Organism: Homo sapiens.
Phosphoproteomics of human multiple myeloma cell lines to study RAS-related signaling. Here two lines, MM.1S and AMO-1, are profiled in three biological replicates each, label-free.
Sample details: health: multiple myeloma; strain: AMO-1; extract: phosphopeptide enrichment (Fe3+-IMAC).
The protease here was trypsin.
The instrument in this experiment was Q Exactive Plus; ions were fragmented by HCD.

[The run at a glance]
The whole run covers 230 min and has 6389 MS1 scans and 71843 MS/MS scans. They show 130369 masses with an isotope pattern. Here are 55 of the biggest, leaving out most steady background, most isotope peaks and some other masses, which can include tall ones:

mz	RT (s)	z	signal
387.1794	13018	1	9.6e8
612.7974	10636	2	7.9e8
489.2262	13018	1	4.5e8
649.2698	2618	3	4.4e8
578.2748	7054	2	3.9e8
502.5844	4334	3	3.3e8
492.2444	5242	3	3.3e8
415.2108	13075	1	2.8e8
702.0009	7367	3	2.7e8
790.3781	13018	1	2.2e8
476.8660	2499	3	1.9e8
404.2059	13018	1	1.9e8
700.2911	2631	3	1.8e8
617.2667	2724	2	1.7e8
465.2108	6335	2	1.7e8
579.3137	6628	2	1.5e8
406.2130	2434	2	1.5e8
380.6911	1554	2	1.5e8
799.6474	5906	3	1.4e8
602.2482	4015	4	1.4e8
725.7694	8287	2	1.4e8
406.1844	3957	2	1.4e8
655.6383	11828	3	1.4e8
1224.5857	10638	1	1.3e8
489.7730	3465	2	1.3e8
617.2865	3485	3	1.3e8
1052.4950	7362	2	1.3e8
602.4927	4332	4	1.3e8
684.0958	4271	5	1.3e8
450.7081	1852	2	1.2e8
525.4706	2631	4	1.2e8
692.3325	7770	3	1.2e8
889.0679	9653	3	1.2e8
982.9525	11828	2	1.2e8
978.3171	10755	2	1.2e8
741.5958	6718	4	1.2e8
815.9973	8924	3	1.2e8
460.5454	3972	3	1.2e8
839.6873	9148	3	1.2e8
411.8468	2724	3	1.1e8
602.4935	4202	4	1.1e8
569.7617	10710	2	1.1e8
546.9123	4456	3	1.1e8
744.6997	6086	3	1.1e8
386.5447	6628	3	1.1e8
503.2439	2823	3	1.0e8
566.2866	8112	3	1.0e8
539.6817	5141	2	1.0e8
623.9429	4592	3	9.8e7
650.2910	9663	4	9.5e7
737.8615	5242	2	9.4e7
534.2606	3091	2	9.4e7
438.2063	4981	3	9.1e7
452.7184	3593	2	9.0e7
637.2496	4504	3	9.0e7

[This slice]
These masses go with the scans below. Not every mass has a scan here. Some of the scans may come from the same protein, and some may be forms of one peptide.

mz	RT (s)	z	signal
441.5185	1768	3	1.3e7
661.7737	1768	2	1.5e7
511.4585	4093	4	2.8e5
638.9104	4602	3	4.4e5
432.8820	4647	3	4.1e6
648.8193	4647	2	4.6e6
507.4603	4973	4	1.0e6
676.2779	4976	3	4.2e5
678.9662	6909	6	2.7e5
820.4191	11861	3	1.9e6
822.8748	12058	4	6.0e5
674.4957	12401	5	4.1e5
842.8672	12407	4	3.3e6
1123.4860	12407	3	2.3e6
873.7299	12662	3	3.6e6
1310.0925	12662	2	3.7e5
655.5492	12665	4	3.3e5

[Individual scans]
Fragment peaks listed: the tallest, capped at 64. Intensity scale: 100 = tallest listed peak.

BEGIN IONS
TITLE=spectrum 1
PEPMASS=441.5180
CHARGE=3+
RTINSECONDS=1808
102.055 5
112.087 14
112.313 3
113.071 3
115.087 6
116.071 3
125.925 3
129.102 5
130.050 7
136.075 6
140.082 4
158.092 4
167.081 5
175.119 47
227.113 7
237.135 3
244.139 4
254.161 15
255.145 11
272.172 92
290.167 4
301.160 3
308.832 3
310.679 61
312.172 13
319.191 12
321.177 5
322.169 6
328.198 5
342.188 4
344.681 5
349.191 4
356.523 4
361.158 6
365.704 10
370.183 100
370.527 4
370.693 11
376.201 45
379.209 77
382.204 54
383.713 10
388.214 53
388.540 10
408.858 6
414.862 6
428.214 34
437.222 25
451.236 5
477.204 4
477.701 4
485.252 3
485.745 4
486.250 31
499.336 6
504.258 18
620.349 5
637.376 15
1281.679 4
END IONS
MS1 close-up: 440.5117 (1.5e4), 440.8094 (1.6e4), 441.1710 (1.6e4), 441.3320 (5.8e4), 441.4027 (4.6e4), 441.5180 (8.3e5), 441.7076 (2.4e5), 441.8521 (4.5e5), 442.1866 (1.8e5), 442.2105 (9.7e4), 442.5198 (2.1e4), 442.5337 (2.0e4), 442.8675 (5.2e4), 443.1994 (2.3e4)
Sequences that fit: {"SRGS(ph)PRYS(ph)PR": 0.99}
From: Serine/arginine-rich splicing factor 1 (SRSF1, Q07955)
Peaks accounted for: 112.09 is Imm-R-NH3, 136.08 is Imm-Y, 158.09 is y1-NH3, 175.12 is y1, 227.11 is b2-NH3, 244.14 is b2, 254.16 is y2-H2O, 255.15 is y2-NH3, 272.17 is y2, 301.16 is b3, 312.17 is b6-H3PO4++, 361.16 is b6++, 370.18 is b4-H3PO4, 379.21 is y6-H3PO4++, 408.86 is p-H3PO4+++, 477.20 is b8-H3PO4++, 504.26 is y4-H3PO4

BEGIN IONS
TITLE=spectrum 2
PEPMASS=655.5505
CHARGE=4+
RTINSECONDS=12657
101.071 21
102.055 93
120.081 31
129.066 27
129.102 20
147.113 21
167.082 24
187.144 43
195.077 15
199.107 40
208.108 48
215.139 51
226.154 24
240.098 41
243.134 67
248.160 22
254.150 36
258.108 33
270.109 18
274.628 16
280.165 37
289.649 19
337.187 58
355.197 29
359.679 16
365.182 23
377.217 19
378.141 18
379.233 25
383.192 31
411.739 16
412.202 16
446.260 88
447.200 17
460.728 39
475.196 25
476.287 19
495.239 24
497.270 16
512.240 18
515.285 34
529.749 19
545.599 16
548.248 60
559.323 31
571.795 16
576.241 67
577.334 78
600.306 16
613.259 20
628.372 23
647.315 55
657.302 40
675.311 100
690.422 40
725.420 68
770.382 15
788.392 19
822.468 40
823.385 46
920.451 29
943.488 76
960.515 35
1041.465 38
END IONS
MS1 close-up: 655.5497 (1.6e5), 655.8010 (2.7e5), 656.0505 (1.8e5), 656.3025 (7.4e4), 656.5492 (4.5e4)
Sequences that fit: {"TPS(ph)PLVLEGTIEQSS(ph)PPLS(ph)PTTK": 0.90}
From: Lymphocyte-specific protein 1 (LSP1, P33241)
Peaks accounted for: 101.07 is Imm-Q, 102.06 is Imm-E, 129.10 is y1-H2O, 147.11 is y1, 187.14 is int. TI-CO, 199.11 is b2, 215.14 is int. TI, 240.10 is int. EQ-H2O, 243.13 is int. LE, 248.16 is y2, 258.11 is int. EQ, 365.18 is b4-H3PO4, 378.14 is int. S(ph)PL, 411.74 is y8-H3PO4++, 412.20 is y7++, 446.26 is y4, 460.73 is y8++, 475.20 is int. PS(ph)PL, 495.24 is y9-H3PO4++, 515.29 is y5-H3PO4, 548.25 is a5, 576.24 is b5, 577.33 is b6-H3PO4, 613.26 is y5, 628.37 is y6-H3PO4, 647.32 is a6, 657.30 is b6-H2O, 675.31 is b6, 690.42 is b7-H3PO4, 725.42 is y7-H3PO4, 770.38 is b7-H2O, 788.39 is b7, 822.47 is y8-H3PO4, 920.45 is y8

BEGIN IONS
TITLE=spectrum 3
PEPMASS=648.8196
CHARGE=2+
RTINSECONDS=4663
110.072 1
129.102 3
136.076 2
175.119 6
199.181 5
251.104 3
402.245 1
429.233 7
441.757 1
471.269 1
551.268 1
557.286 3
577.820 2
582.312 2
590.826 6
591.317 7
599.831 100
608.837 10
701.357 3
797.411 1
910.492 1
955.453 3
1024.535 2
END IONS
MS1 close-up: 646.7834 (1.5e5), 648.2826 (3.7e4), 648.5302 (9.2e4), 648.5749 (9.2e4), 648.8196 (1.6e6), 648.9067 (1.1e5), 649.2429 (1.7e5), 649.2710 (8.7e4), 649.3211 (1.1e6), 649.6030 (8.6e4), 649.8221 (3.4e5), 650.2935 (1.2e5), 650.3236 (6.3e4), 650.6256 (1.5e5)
Sequences that fit: {"LIDRTES(ph)LNR": 0.90, "LIDRT(ph)ESLNR": 0.10}
From: Lymphocyte-specific protein 1 (LSP1, P33241)
Fragments explained for the first candidate: 175.12 is y1, 199.18 is a2, 402.25 is y3, 429.23 is y7-H3PO4++, 471.27 is y4-H3PO4, 599.83 is p-H3PO4++, 701.36 is y6-H3PO4, 797.41 is b7-H3PO4, 910.49 is b8-H3PO4, 955.45 is y7, 1024.54 is b9-H3PO4

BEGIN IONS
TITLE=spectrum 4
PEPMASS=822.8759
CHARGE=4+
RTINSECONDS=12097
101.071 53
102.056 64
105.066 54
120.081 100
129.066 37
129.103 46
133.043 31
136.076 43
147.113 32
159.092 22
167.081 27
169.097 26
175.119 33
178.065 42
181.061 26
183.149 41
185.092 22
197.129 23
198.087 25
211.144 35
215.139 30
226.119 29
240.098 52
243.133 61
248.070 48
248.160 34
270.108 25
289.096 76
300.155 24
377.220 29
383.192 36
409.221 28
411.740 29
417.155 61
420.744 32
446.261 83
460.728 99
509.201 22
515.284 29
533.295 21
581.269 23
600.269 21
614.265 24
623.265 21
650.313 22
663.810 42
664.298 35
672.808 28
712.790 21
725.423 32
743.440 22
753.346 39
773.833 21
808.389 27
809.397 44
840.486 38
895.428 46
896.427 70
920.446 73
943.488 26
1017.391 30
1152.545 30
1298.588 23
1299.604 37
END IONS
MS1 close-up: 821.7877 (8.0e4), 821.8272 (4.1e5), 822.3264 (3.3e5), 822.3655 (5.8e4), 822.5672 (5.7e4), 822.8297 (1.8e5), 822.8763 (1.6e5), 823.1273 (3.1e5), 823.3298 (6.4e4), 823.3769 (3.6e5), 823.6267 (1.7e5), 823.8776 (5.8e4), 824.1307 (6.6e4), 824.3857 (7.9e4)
Sequences that fit: not identified

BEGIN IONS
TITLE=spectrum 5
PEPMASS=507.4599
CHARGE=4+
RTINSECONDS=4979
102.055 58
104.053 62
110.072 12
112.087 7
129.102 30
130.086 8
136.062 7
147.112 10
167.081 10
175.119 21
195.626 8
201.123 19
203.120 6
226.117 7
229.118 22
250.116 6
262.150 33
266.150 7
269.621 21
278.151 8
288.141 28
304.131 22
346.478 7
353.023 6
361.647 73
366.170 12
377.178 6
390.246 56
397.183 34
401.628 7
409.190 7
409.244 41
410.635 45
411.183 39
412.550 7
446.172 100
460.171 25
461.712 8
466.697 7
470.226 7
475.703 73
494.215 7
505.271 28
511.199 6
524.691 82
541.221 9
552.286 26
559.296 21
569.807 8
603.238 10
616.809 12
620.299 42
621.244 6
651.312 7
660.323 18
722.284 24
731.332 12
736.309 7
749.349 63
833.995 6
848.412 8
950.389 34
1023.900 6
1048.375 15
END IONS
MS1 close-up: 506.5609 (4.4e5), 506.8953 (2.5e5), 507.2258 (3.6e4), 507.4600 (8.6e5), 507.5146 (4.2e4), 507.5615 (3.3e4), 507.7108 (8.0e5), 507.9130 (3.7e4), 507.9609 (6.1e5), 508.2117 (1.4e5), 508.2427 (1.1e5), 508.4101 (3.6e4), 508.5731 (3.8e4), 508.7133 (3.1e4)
Sequences that fit: {"HREDS(ph)DVEMVEDDSRK": 0.99}
From: DNA mismatch repair protein Mlh1 (MLH1, P40692)
Peaks accounted for: 102.06 is Imm-E, 104.05 is Imm-M, 110.07 is Imm-H, 112.09 is Imm-R-NH3, 129.10 is y1-H2O, 130.09 is y1-NH3, 147.11 is y1, 195.63 is y3++, 201.12 is int. VE-CO, 229.12 is int. VE, 269.62 is b4++, 304.13 is b5-H3PO4++, 361.65 is b6-H3PO4++, 366.17 is y6-H2O++, 390.25 is y3, 401.63 is b6-H2O++, 410.64 is b6++, 411.18 is b7-H3PO4++, 460.17 is b7++, 475.70 is b8-H3PO4++, 505.27 is y4, 524.69 is b8++, 541.22 is b9-H3PO4++, 620.30 is y5, 722.28 is b6-H3PO4, 731.33 is y6-H2O, 749.35 is y6, 848.41 is y7, 950.39 is b8-H3PO4, 1048.38 is b8

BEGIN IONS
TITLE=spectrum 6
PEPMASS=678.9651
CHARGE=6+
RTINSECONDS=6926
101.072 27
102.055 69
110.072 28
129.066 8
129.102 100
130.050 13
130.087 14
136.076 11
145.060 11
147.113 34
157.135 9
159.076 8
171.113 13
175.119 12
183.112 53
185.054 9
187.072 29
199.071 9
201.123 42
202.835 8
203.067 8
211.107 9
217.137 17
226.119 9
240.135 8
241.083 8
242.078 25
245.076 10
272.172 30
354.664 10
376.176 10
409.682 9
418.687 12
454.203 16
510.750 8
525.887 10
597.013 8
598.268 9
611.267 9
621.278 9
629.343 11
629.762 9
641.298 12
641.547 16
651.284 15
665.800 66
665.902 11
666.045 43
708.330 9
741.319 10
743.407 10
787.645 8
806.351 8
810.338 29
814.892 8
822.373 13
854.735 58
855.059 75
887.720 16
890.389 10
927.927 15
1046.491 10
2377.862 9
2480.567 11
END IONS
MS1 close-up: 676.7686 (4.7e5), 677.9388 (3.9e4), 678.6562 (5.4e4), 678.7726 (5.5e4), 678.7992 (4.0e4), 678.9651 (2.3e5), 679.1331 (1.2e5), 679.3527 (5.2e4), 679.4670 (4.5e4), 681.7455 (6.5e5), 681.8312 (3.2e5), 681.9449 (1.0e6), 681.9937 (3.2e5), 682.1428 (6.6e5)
Sequences that fit: {"QQHEGAQGALDSGEPPQC(cam)RS(ph)PEGEQEDRPGLHAYEK selected as M+1": 0.40, "QQHEGAQGALDS(ph)GEPPQC(cam)RSPEGEQEDRPGLHAYEK selected as M+1": 0.15, "another sequence or form": 0.45}
From: Lymphocyte-specific protein 1 (LSP1, P33241), if the peptide is right
Fragments explained for the first candidate: 101.07 is a1, 102.06 is Imm-E, 110.07 is Imm-H, 129.10 is y1-H2O, 130.09 is y1-NH3, 136.08 is Imm-Y, 147.11 is y1, 211.11 is y3-H2O++, 376.18 is b3-H2O, 409.68 is b8-H2O++, 418.69 is b8++, 454.20 is b9++, 510.75 is b10++, 651.28 is b6, 814.89 is y14++, 890.39 is b9-NH3, 927.93 is y16++

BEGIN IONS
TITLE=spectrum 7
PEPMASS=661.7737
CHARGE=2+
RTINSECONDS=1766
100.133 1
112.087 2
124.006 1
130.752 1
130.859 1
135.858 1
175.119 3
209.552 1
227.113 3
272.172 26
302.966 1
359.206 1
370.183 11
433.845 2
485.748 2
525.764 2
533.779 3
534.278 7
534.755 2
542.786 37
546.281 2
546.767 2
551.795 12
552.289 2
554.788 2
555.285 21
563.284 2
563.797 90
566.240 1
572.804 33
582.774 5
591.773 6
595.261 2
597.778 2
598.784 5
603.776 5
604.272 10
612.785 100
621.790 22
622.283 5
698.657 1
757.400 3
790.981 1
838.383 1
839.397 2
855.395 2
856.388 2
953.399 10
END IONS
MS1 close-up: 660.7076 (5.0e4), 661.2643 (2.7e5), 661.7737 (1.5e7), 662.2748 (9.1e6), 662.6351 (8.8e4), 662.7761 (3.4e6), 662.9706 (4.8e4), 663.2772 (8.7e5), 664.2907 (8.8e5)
Sequences that fit: {"SRGS(ph)PRYS(ph)PR": 0.70, "S(ph)RGSPRYS(ph)PR": 0.10, "SRGS(ph)PRY(ph)SPR": 0.05}
From: Serine/arginine-rich splicing factor 1 (SRSF1, Q07955)
Fragments explained for the first candidate: 112.09 is Imm-R-NH3, 175.12 is y1, 227.11 is b2-NH3, 272.17 is y2, 370.18 is b4-H3PO4, 612.79 is p-H3PO4++, 757.40 is y6-H3PO4, 855.40 is y6, 953.40 is b8-H3PO4

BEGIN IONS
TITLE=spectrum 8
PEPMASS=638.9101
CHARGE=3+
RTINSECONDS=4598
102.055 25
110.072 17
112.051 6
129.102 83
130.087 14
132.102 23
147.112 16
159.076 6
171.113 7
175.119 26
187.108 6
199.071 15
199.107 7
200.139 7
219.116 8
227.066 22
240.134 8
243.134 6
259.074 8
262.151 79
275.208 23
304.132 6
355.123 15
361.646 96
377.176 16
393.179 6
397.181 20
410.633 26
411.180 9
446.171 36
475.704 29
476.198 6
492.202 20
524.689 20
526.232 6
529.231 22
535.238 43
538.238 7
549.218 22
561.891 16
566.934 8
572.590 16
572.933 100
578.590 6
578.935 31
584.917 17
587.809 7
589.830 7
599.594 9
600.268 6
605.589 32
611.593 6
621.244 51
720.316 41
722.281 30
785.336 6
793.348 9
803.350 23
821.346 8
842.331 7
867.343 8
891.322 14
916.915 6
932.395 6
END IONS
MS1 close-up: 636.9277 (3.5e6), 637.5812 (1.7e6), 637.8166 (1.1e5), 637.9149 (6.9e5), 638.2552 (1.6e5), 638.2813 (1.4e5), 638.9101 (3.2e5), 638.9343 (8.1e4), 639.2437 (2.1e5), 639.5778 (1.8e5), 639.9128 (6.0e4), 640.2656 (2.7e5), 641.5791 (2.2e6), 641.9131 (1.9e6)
Sequences that fit: {"HREDS(ph)DVEM(ox)VEDDSR": 0.99}
From: DNA mismatch repair protein Mlh1 (MLH1, P40692)
Peaks accounted for: 102.06 is Imm-E, 110.07 is Imm-H, 175.12 is y1, 262.15 is y2, 304.13 is b5-H3PO4++, 361.65 is b6-H3PO4++, 377.18 is y3, 410.63 is b6++, 411.18 is b7-H3PO4++, 475.70 is b8-H3PO4++, 492.20 is y4, 524.69 is b8++, 538.24 is b4, 549.22 is b9-H3PO4++, 621.24 is y5, 720.32 is y6, 722.28 is b6-H3PO4, 803.35 is y7-CH4SO, 821.35 is b7-H3PO4, 867.34 is y7, 932.40 is y8-CH4SO

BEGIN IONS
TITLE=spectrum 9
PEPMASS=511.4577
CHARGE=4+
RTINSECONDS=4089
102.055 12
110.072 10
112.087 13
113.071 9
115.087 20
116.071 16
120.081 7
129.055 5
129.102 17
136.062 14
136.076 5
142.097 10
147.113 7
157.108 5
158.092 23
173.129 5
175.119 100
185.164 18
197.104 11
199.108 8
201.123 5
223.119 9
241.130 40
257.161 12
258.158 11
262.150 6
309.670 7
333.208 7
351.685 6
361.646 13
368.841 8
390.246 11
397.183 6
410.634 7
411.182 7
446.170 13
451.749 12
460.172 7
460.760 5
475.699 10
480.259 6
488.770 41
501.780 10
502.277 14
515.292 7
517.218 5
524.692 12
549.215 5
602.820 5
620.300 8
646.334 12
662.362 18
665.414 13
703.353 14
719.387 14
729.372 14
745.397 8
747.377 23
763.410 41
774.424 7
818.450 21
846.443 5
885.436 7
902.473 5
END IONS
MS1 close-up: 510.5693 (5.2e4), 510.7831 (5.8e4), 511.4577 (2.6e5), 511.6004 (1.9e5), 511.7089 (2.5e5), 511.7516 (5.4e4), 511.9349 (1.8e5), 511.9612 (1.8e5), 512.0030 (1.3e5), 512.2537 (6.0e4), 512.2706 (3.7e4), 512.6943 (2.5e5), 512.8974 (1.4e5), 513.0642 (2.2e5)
Against scan 5, the neutral mass is about 15.99 Da heavier. The peaks in common include that scan's b6++, b7++, b8++, y1, y3 and y5.
Sequences that fit: {"HREDS(ph)DVEM(ox)VEDDSRK": 0.90}
From: DNA mismatch repair protein Mlh1 (MLH1, P40692)
Peaks accounted for: 102.06 is Imm-E, 110.07 is Imm-H, 112.09 is Imm-R-NH3, 129.10 is y1-H2O, 147.11 is y1, 361.65 is b6-H3PO4++, 390.25 is y3, 410.63 is b6++, 411.18 is b7-H3PO4++, 460.17 is b7++, 475.70 is b8-H3PO4++, 524.69 is b8++, 549.22 is b9-H3PO4++, 620.30 is y5

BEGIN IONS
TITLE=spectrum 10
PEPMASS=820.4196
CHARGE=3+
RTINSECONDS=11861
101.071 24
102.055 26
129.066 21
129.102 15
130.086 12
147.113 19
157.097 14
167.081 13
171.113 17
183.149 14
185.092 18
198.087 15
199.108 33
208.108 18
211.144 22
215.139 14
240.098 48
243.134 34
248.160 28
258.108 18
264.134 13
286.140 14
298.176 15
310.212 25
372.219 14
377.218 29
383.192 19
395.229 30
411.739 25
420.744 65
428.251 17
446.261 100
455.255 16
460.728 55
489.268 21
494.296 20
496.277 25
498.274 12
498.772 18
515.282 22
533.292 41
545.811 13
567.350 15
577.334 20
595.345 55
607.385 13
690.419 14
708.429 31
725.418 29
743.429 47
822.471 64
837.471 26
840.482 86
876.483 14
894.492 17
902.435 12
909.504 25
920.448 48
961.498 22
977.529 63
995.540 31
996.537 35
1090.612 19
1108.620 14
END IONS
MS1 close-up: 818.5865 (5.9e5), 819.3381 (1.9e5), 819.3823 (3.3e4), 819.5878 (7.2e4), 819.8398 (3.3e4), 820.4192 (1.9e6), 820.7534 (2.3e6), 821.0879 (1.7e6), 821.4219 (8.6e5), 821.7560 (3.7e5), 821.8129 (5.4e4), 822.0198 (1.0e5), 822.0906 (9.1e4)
Relative to scan 2, the neutral mass is about 159.94 Da lighter. Recurring here: scan 2's b2, y1, y2 and y4.
Sequences that fit: {"TPSPLVLEGTIEQSS(ph)PPLSPTTK": 0.70, "TPSPLVLEGTIEQSSPPLS(ph)PTTK": 0.25}
From: Lymphocyte-specific protein 1 (LSP1, P33241)
Fragments explained for the first candidate: 101.07 is Imm-Q, 102.06 is Imm-E, 129.10 is y1-H2O, 130.09 is y1-NH3, 147.11 is y1, 157.10 is int. PS-CO, 167.08 is int. PS-H2O, 171.11 is a2, 183.15 is int. PL-CO, 185.09 is int. PS, 199.11 is b2, 211.14 is int. PL, 215.14 is int. TI, 240.10 is int. EQ-H2O, 243.13 is int. LE, 248.16 is y2, 258.11 is int. EQ, 286.14 is b3, 298.18 is int. SPL, 310.21 is int. PLV, 372.22 is y7++, 383.19 is b4, 395.23 is int. PSPL, 411.74 is y8-H2O++, 420.74 is y8++, 428.25 is y4-H2O, 446.26 is y4, 455.26 is y9-H3PO4++, 494.30 is int. PSPLV, 496.28 is b5, 498.77 is y10-H3PO4++, 515.28 is y5-H2O, 533.29 is y5, 567.35 is a6, 577.33 is b6-H2O, 595.35 is b6, 607.39 is int. PSPLVL, 690.42 is b7-H2O, 708.43 is b7, 725.42 is y7-H2O, 743.43 is y7, 822.47 is y8-H2O, 837.47 is b8, 840.48 is y8, 876.48 is b9-H2O, 894.49 is b9, 909.50 is y9-H3PO4, 977.53 is b10-H2O, 995.54 is b10, 996.54 is y10-H3PO4, 1090.61 is b11-H2O, 1108.62 is b11

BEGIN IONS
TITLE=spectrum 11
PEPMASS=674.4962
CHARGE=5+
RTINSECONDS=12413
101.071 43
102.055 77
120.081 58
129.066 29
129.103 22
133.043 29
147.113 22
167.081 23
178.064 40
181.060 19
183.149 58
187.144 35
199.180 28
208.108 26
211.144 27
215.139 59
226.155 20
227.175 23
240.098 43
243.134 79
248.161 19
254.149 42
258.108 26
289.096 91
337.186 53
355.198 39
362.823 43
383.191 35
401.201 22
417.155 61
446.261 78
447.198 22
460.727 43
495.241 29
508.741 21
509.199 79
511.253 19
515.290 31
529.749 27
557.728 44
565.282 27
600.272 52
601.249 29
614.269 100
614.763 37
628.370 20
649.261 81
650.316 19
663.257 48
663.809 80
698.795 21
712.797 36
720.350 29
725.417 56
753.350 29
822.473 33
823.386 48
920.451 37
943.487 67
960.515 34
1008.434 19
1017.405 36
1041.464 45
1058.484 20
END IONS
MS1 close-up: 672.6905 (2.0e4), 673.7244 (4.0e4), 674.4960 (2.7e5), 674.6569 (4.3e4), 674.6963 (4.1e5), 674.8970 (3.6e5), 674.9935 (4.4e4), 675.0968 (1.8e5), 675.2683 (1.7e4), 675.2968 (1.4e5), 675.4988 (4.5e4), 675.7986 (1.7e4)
Relative to scan 2, this peptide measures about 749.27 Da heavier. The peaks in common include scan 2's y1, y2, y4, y8 and y8++.
Sequences that fit: {"C(cam)QQPRT(ph)PS(ph)PLVLEGTIEQSS(ph)PPLS(ph)PTTK": 0.90, "C(cam)QQPRT(ph)PS(ph)PLVLEGTIEQS(ph)SPPLS(ph)PTTK": 0.05}
From: Lymphocyte-specific protein 1 (LSP1, P33241)
Fragments explained for the first candidate: 101.07 is Imm-Q, 102.06 is Imm-E, 129.10 is y1-H2O, 133.04 is a1, 147.11 is y1, 183.15 is int. PL-CO, 187.14 is int. TI-CO, 211.14 is int. PL, 215.14 is int. TI, 240.10 is int. EQ-H2O, 243.13 is int. LE, 248.16 is y2, 258.11 is int. EQ, 289.10 is b2, 401.20 is int. LEGT, 417.16 is b3, 446.26 is y4, 460.73 is y8++, 495.24 is y9-H3PO4++, 509.20 is b8-H3PO4++, 557.73 is b9-H3PO4++, 614.27 is b10-H3PO4++, 628.37 is y6-H3PO4, 663.26 is b10++, 663.81 is b11-H3PO4++, 712.80 is b11++, 720.35 is b12-H3PO4++, 725.42 is y7-H3PO4, 753.35 is b6-H3PO4, 822.47 is y8-H3PO4, 920.45 is y8, 1017.41 is b8-H3PO4

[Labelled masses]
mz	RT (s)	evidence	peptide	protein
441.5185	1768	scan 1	SRGS(ph)PRYS(ph)PR	SRSF1
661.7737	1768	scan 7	SRGS(ph)PRYS(ph)PR (site uncertain)	SRSF1
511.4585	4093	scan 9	HREDS(ph)DVEM(ox)VEDDSRK	MLH1
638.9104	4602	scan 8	HREDS(ph)DVEM(ox)VEDDSR	MLH1
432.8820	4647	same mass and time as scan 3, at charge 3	LIDRTES(ph)LNR (site uncertain)	LSP1
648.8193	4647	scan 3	LIDRTES(ph)LNR (site uncertain)	LSP1
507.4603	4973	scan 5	HREDS(ph)DVEMVEDDSRK	MLH1
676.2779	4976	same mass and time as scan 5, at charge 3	HREDS(ph)DVEMVEDDSRK	MLH1
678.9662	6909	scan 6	QQHEGAQGALDSGEPPQC(cam)RS(ph)PEGEQEDRPGLHAYEK selected as M+1 (only a guess)	LSP1, if the peptide is right
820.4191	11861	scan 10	TPSPLVLEGTIEQSS(ph)PPLSPTTK (site uncertain)	LSP1
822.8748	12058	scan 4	no label	-
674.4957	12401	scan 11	C(cam)QQPRT(ph)PS(ph)PLVLEGTIEQSS(ph)PPLS(ph)PTTK (site uncertain)	LSP1
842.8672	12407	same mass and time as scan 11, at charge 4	C(cam)QQPRT(ph)PS(ph)PLVLEGTIEQSS(ph)PPLS(ph)PTTK (site uncertain)	LSP1
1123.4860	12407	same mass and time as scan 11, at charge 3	C(cam)QQPRT(ph)PS(ph)PLVLEGTIEQSS(ph)PPLS(ph)PTTK (site uncertain)	LSP1
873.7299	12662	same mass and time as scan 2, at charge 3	TPS(ph)PLVLEGTIEQSS(ph)PPLS(ph)PTTK	LSP1
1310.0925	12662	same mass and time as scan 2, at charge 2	TPS(ph)PLVLEGTIEQSS(ph)PPLS(ph)PTTK	LSP1
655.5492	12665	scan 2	TPS(ph)PLVLEGTIEQSS(ph)PPLS(ph)PTTK	LSP1

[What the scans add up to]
- Scans 2, 3, 10 and 11: 3 peptides of Lymphocyte-specific protein 1 (LSP1, P33241). These scans cover residues 170-207 of its 339 residues. Scan 6 may belong here too.
- Scans 5, 8 and 9: 2 peptides of DNA mismatch repair protein Mlh1 (MLH1, P40692). These scans cover residues 473-488 of its 756 residues.